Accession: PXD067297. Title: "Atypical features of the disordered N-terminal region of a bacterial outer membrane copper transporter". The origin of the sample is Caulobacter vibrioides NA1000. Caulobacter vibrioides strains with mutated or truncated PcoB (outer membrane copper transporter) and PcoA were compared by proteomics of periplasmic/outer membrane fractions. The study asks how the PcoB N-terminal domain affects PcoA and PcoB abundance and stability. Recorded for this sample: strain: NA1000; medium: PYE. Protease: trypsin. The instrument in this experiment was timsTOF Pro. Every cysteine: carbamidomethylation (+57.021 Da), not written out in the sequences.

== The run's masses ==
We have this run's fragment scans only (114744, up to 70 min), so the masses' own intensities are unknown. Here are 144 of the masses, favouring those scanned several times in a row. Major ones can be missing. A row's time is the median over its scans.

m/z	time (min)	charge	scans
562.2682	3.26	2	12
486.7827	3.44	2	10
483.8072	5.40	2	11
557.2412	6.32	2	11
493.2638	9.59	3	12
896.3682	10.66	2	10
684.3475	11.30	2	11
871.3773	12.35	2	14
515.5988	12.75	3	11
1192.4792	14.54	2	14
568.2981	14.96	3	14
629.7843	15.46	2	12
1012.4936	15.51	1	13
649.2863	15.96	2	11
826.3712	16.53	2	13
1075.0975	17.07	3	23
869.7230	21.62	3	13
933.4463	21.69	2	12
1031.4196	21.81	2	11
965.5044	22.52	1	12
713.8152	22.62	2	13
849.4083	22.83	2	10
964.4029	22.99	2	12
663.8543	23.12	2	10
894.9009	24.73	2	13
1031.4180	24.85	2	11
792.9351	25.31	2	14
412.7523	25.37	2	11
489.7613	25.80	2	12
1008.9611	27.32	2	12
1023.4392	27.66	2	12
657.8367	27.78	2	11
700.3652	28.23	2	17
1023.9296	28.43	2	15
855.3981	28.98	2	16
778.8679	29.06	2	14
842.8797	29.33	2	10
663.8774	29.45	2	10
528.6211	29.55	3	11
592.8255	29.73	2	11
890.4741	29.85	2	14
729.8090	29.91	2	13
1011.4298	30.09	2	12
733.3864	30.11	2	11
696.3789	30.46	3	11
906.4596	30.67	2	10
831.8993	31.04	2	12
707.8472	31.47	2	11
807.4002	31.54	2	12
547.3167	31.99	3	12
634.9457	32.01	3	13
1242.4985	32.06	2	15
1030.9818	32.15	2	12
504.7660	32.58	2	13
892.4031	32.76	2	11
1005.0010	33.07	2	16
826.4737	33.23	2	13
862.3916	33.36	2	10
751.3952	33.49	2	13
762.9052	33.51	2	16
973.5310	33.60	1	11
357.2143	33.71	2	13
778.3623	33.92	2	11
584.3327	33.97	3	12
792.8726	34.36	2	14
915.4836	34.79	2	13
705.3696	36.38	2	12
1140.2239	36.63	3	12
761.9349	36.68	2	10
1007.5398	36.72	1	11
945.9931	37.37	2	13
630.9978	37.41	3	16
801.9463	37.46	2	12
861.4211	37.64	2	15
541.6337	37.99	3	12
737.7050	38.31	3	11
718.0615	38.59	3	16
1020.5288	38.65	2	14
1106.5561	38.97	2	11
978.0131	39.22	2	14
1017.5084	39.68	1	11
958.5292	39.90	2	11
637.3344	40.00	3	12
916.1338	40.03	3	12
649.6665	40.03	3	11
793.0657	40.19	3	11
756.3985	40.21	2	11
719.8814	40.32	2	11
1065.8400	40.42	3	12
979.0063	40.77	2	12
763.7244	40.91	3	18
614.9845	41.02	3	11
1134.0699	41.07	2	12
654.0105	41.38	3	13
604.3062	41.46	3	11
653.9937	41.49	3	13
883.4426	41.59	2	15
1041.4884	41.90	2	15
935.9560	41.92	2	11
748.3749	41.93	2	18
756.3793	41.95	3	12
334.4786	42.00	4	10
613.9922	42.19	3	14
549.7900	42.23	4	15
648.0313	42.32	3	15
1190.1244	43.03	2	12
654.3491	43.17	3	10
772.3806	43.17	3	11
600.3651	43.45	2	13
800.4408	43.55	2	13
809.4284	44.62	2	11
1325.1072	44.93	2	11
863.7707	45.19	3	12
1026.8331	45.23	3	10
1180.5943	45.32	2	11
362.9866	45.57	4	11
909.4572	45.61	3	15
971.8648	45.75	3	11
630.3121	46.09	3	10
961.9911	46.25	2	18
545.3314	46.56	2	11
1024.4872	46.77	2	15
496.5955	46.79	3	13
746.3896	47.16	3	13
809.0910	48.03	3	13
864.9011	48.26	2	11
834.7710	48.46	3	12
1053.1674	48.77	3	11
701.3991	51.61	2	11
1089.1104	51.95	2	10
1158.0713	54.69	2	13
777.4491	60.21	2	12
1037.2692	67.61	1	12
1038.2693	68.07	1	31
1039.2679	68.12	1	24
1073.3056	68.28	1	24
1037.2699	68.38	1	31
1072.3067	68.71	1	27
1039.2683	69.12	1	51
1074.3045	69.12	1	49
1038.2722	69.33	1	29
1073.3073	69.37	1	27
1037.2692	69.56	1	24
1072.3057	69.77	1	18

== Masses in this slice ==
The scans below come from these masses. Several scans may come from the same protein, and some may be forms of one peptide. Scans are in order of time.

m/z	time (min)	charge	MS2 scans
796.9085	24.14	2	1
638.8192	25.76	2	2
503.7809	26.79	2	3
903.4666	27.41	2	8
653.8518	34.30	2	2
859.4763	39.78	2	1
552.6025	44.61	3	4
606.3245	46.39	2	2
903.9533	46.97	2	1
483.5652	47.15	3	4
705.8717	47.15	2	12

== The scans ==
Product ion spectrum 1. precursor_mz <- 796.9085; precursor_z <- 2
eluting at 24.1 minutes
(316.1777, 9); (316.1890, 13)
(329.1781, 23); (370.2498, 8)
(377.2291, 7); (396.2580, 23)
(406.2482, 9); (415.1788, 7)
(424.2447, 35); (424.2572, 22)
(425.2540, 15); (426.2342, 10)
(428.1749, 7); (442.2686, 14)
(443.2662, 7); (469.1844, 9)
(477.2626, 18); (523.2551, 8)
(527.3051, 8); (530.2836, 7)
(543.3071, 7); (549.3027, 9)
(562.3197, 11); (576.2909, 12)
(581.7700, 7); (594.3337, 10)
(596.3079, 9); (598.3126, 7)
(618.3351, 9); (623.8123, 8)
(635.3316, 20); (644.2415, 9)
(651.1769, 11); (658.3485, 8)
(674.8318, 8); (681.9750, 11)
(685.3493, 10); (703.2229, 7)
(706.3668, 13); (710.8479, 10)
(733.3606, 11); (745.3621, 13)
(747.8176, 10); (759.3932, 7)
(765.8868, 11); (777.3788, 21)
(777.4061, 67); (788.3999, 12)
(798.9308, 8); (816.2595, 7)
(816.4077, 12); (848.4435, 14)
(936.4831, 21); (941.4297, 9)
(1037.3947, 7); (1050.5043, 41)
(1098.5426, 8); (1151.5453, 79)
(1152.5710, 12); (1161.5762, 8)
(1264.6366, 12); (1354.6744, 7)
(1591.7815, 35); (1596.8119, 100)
Top hit: GAVTITDSAAASATTAGK (0.99)
Protein: S-layer protein (rsaA, P35828)
Fragment matches: b4 329.1781, b5-H2O 424.2572, b5 442.2686, y5 477.2626, y6-H2O 530.2836, b6 543.3071, y13^2 576.2909, y14-H2O^2 623.8123, y7 635.3316, b7 658.3485, y15-NH3^2 674.8318, y8 706.3668, b8 745.3621, y9-H2O 759.3932, y9 777.4061, precursor-NH3^2 788.3999, b9 816.4077, y10 848.4435, y12 1050.5043, b13-H2O 1098.5426, y13 1151.5453, y14 1264.6366

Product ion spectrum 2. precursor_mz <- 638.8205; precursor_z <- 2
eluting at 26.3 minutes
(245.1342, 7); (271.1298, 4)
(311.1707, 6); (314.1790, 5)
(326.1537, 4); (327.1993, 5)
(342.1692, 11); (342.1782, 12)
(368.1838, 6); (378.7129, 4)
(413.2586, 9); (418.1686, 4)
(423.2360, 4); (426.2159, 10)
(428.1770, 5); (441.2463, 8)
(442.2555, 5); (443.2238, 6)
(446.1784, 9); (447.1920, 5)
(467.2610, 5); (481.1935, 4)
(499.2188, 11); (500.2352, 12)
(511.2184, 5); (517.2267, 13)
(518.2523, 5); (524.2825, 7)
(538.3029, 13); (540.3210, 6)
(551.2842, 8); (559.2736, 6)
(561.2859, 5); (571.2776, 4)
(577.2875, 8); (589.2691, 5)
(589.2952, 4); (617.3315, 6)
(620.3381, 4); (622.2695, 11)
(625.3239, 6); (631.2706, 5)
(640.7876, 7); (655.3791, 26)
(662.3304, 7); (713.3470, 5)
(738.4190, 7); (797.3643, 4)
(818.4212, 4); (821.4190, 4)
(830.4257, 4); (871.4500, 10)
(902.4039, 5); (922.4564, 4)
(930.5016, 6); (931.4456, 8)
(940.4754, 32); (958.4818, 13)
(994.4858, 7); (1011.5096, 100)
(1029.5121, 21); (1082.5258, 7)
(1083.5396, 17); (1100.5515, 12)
Top hit: VNGAVTITDSAAAS (0.99)
Protein: S-layer protein (rsaA, P35828)
Fragment matches: b4 342.1782, b5-H2O 423.2360, b5 441.2463, b6-H2O 524.2825, y7 622.2695, b7 655.3791, b8-H2O 738.4190, b9 871.4500, b10-H2O 940.4754, b10 958.4818, b11-H2O 1011.5096, b11 1029.5121, b12-NH3 1083.5396, b12 1100.5515

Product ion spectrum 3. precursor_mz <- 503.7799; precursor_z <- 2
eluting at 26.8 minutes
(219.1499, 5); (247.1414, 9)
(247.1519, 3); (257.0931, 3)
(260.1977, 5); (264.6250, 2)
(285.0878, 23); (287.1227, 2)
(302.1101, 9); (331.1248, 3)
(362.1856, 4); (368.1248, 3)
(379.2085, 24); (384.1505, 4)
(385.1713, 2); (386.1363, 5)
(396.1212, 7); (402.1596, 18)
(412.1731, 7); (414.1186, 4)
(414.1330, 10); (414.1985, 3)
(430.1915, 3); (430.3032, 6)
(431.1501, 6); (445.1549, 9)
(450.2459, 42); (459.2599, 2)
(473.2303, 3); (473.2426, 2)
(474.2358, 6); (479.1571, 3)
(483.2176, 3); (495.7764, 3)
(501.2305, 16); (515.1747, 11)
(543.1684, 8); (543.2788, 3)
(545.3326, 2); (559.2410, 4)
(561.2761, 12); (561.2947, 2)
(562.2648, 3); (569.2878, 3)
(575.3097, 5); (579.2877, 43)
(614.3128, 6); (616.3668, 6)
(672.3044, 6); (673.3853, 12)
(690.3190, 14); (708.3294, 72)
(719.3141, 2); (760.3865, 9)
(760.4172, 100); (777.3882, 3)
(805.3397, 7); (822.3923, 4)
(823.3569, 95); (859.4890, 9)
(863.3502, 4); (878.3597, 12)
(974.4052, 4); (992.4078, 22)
Top hit: FVSGADAVIK (0.99)
Protein: S-layer protein (rsaA, P35828)
Fragment matches: a2 219.1499, b2 247.1414, y2 260.1977, internal SGAD 331.1248, y4 430.3032, y5 545.3326, b6-H2O 559.2410, y6 616.3668, y7 673.3853, y8 760.4172, y9 859.4890

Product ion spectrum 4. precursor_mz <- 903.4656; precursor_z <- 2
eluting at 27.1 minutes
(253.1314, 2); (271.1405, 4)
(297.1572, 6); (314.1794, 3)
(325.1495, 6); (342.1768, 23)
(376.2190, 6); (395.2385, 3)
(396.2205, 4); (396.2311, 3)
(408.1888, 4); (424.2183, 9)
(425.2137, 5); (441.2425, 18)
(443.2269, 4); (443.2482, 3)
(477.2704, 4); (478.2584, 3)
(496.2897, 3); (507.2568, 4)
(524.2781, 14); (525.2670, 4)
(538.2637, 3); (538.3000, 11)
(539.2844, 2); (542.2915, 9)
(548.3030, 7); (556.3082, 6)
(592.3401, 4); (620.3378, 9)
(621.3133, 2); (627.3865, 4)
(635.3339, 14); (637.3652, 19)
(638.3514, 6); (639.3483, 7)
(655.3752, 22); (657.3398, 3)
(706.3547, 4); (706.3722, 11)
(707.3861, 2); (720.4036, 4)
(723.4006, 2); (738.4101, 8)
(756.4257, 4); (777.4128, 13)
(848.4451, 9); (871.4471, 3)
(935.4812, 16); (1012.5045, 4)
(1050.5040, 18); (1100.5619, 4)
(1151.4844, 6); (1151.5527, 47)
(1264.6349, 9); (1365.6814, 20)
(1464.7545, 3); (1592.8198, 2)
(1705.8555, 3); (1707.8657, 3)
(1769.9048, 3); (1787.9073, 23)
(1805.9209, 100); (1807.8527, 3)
Compared with scan 1, the neutral mass is about 213.11 Da heavier. The peaks in common include scan 1's y5, y7, y8, y9, y10, y12, y13 and y14. Shifted by that mass: that scan's b4 to 542.2915 (b6 here), b5 to 655.3752 (b7 here), b6 to 756.4257 (b8 here), b7 to 871.4471 (b9 here).
Top hit: VNGAVTITDSAAASATTAGK (0.98)
Protein: S-layer protein (rsaA, P35828)
Fragment matches: b3-H2O 253.1314, b3 271.1405, a4 314.1794, b4-NH3 325.1495, b4 342.1768, y4 376.2190, b5-NH3 424.2183, b5 441.2425, y5 477.2704, b6-H2O 524.2781, b6-NH3 525.2670, b6 542.2915, y6 548.3030, y7 635.3339, b7-H2O 637.3652, b7-NH3 638.3514, b7 655.3752, y8 706.3722, b8-H2O 738.4101, b8 756.4257, y9 777.4128, y10 848.4451, b9 871.4471, y11 935.4812, b11-NH3 1012.5045, y12 1050.5040, b12 1100.5619, y13 1151.5527, y14 1264.6349, y15 1365.6814, y16 1464.7545, y18 1592.8198, precursor 1805.9209

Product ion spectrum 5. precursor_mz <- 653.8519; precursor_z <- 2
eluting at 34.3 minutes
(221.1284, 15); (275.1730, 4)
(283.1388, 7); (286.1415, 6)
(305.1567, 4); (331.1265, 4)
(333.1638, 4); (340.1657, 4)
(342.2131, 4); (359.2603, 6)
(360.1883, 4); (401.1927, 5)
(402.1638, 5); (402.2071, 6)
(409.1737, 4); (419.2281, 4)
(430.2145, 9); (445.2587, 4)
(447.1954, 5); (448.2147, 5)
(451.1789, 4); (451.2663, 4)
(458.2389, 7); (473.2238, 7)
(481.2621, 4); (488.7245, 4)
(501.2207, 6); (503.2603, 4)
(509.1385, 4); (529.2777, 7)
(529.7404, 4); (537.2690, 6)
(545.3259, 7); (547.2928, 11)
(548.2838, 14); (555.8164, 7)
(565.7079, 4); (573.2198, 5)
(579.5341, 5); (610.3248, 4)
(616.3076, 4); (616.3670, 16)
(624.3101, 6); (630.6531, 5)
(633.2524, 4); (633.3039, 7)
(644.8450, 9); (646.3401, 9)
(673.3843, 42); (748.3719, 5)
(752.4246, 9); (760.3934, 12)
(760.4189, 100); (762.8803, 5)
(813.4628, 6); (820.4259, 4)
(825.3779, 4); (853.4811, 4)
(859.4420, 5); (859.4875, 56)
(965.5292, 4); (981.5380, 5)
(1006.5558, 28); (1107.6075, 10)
Relative to scan 3, the neutral mass is about 300.14 Da heavier. The peaks in common include scan 3's y5, y6, y7, y8 and y9. Shifted by that mass: scan 3's b2 to 547.2928 (b6 here).
Top hit: AGATFVSGADAVIK (0.99)
Protein: S-layer protein (rsaA, P35828)
Fragment matches: b4-H2O 283.1388, internal DAV 286.1415, internal SGAD 331.1265, y3 359.2603, internal ATFV 419.2281, b5-H2O 430.2145, b5 448.2147, b6-H2O 529.2777, y5 545.3259, b6 547.2928, b7-H2O 616.3076, y6 616.3670, precursor-H2O^2 644.8450, y7 673.3843, y8 760.4189, y9 859.4875, y10 1006.5558, y11 1107.6075

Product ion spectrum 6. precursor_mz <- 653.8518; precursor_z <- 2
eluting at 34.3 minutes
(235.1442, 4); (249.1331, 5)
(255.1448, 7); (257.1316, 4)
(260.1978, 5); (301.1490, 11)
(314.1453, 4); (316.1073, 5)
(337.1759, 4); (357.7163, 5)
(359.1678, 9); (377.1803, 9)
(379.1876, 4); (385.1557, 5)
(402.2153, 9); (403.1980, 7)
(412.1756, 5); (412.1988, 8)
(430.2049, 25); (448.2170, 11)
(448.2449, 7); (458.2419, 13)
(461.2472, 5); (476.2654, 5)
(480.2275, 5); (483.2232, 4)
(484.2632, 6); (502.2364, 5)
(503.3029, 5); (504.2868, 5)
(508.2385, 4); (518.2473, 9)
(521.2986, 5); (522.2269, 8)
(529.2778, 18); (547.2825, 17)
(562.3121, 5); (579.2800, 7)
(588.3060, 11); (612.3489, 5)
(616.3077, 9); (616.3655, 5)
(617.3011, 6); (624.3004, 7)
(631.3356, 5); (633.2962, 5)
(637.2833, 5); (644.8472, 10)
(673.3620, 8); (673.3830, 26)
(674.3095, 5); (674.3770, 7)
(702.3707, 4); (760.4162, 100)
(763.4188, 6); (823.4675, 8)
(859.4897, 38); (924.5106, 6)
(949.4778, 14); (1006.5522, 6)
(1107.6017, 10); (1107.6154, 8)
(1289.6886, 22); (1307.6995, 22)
Same precursor as scan 5 and at about the same time. The peaks in common include that scan's b5, b6, y6, y7, y8, y9, y10 and y11.
Top hit: AGATFVSGADAVIK (0.99)
Protein: S-layer protein (rsaA, P35828)
Fragment matches: y2 260.1978, b4 301.1490, internal GATF 377.1803, b5-H2O 430.2049, b5 448.2170, b6-H2O 529.2778, b6 547.2825, b7-H2O 616.3077, y6 616.3655, precursor-H2O^2 644.8472, y7 673.3830, y8 760.4162, y9 859.4897, y10 1006.5522, y11 1107.6017

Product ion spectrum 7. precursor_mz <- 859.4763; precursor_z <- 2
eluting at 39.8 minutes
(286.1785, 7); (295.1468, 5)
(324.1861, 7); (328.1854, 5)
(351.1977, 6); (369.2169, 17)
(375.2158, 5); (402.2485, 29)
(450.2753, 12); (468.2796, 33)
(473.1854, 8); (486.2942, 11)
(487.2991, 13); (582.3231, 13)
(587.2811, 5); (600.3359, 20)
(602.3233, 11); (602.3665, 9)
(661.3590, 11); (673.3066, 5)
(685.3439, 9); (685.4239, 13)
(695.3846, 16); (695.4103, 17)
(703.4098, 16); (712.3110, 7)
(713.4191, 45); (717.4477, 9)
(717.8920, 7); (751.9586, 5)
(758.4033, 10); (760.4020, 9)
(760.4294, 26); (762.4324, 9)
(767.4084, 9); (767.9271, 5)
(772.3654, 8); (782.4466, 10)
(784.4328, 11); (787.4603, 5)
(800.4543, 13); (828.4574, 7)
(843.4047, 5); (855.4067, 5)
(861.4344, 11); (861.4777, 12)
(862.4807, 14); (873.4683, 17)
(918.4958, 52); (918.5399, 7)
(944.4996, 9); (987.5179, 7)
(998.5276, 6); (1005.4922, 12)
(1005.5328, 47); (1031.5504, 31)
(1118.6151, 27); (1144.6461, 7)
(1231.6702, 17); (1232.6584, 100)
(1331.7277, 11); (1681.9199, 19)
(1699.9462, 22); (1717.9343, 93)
Top hit: ALTTVNLSGTGTSLGIGR (0.99)
Protein: S-layer protein (rsaA, P35828)
Fragment matches: b3 286.1785, b4-H2O 369.2169, y4 402.2485, b5-H2O 468.2796, b5 486.2942, b6-H2O 582.3231, b6 600.3359, y6 602.3665, a7 685.4239, b7-H2O 695.4103, y7 703.4098, b7 713.4191, y16-H2O^2 758.4033, y8 760.4294, y16^2 767.4084, b8-H2O 782.4466, b8 800.4543, y9 861.4777, y10 918.4958, y11-H2O 987.5179, b11-NH3 998.5276, y11 1005.5328, y12 1118.6151, y13 1232.6584, y14 1331.7277, precursor 1717.9343

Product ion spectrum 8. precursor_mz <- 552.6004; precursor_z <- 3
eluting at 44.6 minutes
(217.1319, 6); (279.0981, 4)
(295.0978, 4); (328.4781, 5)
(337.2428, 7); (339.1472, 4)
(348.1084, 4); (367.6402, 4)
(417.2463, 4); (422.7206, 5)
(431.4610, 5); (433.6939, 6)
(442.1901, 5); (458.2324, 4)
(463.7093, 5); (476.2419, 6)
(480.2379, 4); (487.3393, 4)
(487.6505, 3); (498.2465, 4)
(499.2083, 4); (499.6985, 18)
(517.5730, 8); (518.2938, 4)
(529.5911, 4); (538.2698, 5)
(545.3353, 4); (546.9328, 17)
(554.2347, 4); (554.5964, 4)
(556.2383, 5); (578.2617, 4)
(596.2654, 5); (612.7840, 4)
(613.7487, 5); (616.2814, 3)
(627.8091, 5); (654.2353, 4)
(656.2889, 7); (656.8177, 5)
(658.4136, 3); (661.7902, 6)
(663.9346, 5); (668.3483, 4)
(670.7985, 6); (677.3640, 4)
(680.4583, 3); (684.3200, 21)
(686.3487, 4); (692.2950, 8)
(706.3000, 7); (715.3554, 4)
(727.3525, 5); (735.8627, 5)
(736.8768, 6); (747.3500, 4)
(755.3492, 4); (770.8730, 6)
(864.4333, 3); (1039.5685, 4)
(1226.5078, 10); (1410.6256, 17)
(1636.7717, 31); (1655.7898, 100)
Top hit: ANTPFTAAADIDLAVK with a calcium ion in place of two protons (+37.947 Da); the site is not settled (0.40) or something unlisted (0.60)
Protein: S-layer protein (rsaA, P35828), if the peptide is right
Fragment matches: y5 545.3353, precursor-NH3^3 546.9328, y12-H2O^2 627.8091, y6 658.4136, y14-NH3^2 727.3525, y14^2 735.8627, b12 1226.5078, b14 1410.6256, precursor 1655.7898

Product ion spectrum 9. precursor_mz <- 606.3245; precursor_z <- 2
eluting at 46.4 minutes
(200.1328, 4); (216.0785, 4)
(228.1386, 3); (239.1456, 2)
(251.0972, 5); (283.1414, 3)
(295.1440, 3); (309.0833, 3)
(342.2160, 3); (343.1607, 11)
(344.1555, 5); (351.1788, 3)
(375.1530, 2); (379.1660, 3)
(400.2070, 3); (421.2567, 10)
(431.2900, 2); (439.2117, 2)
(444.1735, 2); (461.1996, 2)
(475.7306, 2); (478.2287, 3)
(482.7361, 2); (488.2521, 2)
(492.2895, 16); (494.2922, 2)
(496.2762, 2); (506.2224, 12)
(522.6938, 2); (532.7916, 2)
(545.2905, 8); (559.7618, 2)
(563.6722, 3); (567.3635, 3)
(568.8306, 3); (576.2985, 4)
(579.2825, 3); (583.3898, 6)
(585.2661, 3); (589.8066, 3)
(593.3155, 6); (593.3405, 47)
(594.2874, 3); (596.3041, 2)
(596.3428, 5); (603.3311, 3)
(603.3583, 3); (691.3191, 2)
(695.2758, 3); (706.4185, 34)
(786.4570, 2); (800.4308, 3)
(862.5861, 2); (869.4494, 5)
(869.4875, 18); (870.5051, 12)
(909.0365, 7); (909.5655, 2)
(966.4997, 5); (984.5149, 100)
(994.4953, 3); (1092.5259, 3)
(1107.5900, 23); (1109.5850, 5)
Top hit: NIDYLTAFVR (0.99)
Protein: S-layer protein (rsaA, P35828)
Fragment matches: b2 228.1386, b3 343.1607, y3 421.2567, a4 478.2287, y4 492.2895, b4 506.2224, y5 593.3405, y6 706.4185, y7 869.4875, y8-H2O 966.4997, y8 984.5149

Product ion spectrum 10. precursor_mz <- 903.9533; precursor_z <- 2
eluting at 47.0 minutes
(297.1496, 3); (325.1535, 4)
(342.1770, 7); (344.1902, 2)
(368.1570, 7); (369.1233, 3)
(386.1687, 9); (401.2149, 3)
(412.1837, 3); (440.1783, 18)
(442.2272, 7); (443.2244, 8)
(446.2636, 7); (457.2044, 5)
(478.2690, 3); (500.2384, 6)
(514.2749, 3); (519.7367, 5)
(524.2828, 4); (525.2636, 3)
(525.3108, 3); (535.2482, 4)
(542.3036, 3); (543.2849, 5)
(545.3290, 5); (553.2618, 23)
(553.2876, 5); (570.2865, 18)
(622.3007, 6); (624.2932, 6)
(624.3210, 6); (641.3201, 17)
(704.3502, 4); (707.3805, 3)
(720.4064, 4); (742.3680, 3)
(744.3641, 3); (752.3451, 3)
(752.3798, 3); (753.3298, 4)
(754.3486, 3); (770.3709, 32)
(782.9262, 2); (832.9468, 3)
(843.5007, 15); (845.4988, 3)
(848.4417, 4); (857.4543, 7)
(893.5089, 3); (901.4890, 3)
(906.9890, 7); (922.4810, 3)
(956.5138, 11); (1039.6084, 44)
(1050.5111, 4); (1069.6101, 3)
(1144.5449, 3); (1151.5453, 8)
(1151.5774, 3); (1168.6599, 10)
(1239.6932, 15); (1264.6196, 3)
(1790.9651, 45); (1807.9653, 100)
Top hit: VN(+0.98)GAVTITDSAAASATTAGK (0.45) or something unlisted (0.55)
Protein: S-layer protein (rsaA, P35828), if the peptide is right
Fragment matches: b4-H2O 325.1535, b5 442.2272, b6-H2O 525.2636, b6 543.2849, y14-NH3^2 624.3210, y10 848.4417, y12 1050.5111, y13 1151.5453, y14 1264.6196

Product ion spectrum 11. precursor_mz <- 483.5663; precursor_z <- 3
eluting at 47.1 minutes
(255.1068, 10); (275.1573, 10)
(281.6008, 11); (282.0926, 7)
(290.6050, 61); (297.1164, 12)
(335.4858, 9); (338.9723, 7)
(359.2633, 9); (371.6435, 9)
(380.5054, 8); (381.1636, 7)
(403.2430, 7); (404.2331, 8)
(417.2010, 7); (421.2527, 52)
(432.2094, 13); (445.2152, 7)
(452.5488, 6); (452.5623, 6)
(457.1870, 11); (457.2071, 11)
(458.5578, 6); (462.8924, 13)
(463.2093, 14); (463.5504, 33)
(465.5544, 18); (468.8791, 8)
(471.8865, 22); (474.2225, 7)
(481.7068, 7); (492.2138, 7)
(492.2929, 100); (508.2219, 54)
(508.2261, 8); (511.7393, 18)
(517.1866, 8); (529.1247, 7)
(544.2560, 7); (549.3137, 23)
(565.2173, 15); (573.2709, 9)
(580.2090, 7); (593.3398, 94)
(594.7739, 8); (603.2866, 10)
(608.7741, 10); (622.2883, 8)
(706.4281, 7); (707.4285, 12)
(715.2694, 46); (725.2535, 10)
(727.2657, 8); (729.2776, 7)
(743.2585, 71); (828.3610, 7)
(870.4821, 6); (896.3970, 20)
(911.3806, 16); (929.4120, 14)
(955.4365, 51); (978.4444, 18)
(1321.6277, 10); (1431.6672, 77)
Relative to scan 9, the neutral mass is about 237.04 Da heavier. Shared peaks include scan 9's y3, y4, y5 and y6. Shifted by that mass: that scan's b3 to 580.2090 (b5 here), b4 to 743.2585 (b6 here).
Top hit: QANIDYLTAFVR with a calcium ion in place of two protons (+37.947 Da); the site is not settled (0.90)
Protein: S-layer protein (rsaA, P35828)
Fragment matches: b3-NH3 297.1164, y3-H2O 403.2430, y3-NH3 404.2331, y10^3 417.2010, y3 421.2527, y4 492.2929, y8^2 511.7393, b5 580.2090, y5 593.3398, y6 706.4281, a6 715.2694, b6-H2O 725.2535, b6 743.2585

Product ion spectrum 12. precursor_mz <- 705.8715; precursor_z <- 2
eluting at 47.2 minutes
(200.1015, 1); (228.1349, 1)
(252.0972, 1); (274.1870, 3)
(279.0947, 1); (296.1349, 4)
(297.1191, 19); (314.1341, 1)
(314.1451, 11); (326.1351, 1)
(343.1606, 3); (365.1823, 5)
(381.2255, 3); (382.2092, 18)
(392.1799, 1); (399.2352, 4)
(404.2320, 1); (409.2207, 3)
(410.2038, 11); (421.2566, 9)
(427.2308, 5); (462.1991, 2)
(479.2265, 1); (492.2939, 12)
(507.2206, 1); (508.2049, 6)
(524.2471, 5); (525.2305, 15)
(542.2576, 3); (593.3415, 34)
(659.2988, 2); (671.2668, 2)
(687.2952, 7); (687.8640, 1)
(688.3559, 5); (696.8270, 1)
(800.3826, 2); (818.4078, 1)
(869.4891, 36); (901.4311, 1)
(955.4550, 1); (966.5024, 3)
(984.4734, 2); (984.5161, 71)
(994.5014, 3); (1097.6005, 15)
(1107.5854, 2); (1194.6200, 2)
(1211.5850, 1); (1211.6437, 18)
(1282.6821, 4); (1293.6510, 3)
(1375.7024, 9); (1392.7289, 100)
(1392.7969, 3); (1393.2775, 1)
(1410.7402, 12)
Relative to scan 11, the neutral mass is about 37.95 Da lighter. Recurring here: scan 11's y3, y4 and y5. Shifted by that mass: scan 11's b5 to 542.2576.
Top hit: QANIDYLTAFVR (0.99)
Protein: S-layer protein (rsaA, P35828)
Fragment matches: b2 200.1015, internal NI 228.1349, y2 274.1870, b3-H2O 296.1349, b3-NH3 297.1191, b3 314.1451, internal NID 343.1606, internal IDY 392.1799, a4 399.2352, y3-NH3 404.2320, b4-H2O 409.2207, b4-NH3 410.2038, y3 421.2566, b4 427.2308, y4 492.2939, b5-H2O 524.2471, b5-NH3 525.2305, b5 542.2576, y5 593.3415, b7 818.4078, y7 869.4891, y8-H2O 966.5024, y8 984.5161, y9 1097.6005, y10-NH3 1194.6200, y10 1211.6437, y11 1282.6821, precursor 1410.7402

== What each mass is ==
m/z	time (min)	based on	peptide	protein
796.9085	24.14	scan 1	GAVTITDSAAASATTAGK	rsaA
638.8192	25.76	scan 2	VNGAVTITDSAAAS	rsaA
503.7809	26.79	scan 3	FVSGADAVIK	rsaA
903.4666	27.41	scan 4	VNGAVTITDSAAASATTAGK	rsaA
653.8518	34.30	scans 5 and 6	AGATFVSGADAVIK	rsaA
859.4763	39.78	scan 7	ALTTVNLSGTGTSLGIGR	rsaA
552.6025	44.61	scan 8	ANTPFTAAADIDLAVK and a calcium ion in place of two protons (+37.947 Da), position not fixed by the fragments (only a guess)	rsaA, if the peptide is right
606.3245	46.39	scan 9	NIDYLTAFVR	rsaA
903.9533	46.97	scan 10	VN(+0.98)GAVTITDSAAASATTAGK (only a guess)	rsaA, if the peptide is right
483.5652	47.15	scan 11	QANIDYLTAFVR with a calcium ion in place of two protons (+37.947 Da); the site is not settled	rsaA
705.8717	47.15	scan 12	QANIDYLTAFVR	rsaA

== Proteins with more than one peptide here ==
- Scans 1, 2, 3, 4, 5, 6, 7, 9, 11 and 12: 8 peptides of S-layer protein (rsaA, P35828). These scans cover residues 166-177, 475-494, 512-529 and 993-1006 of its 1026 residues. Scans 8 and 10 may belong here too.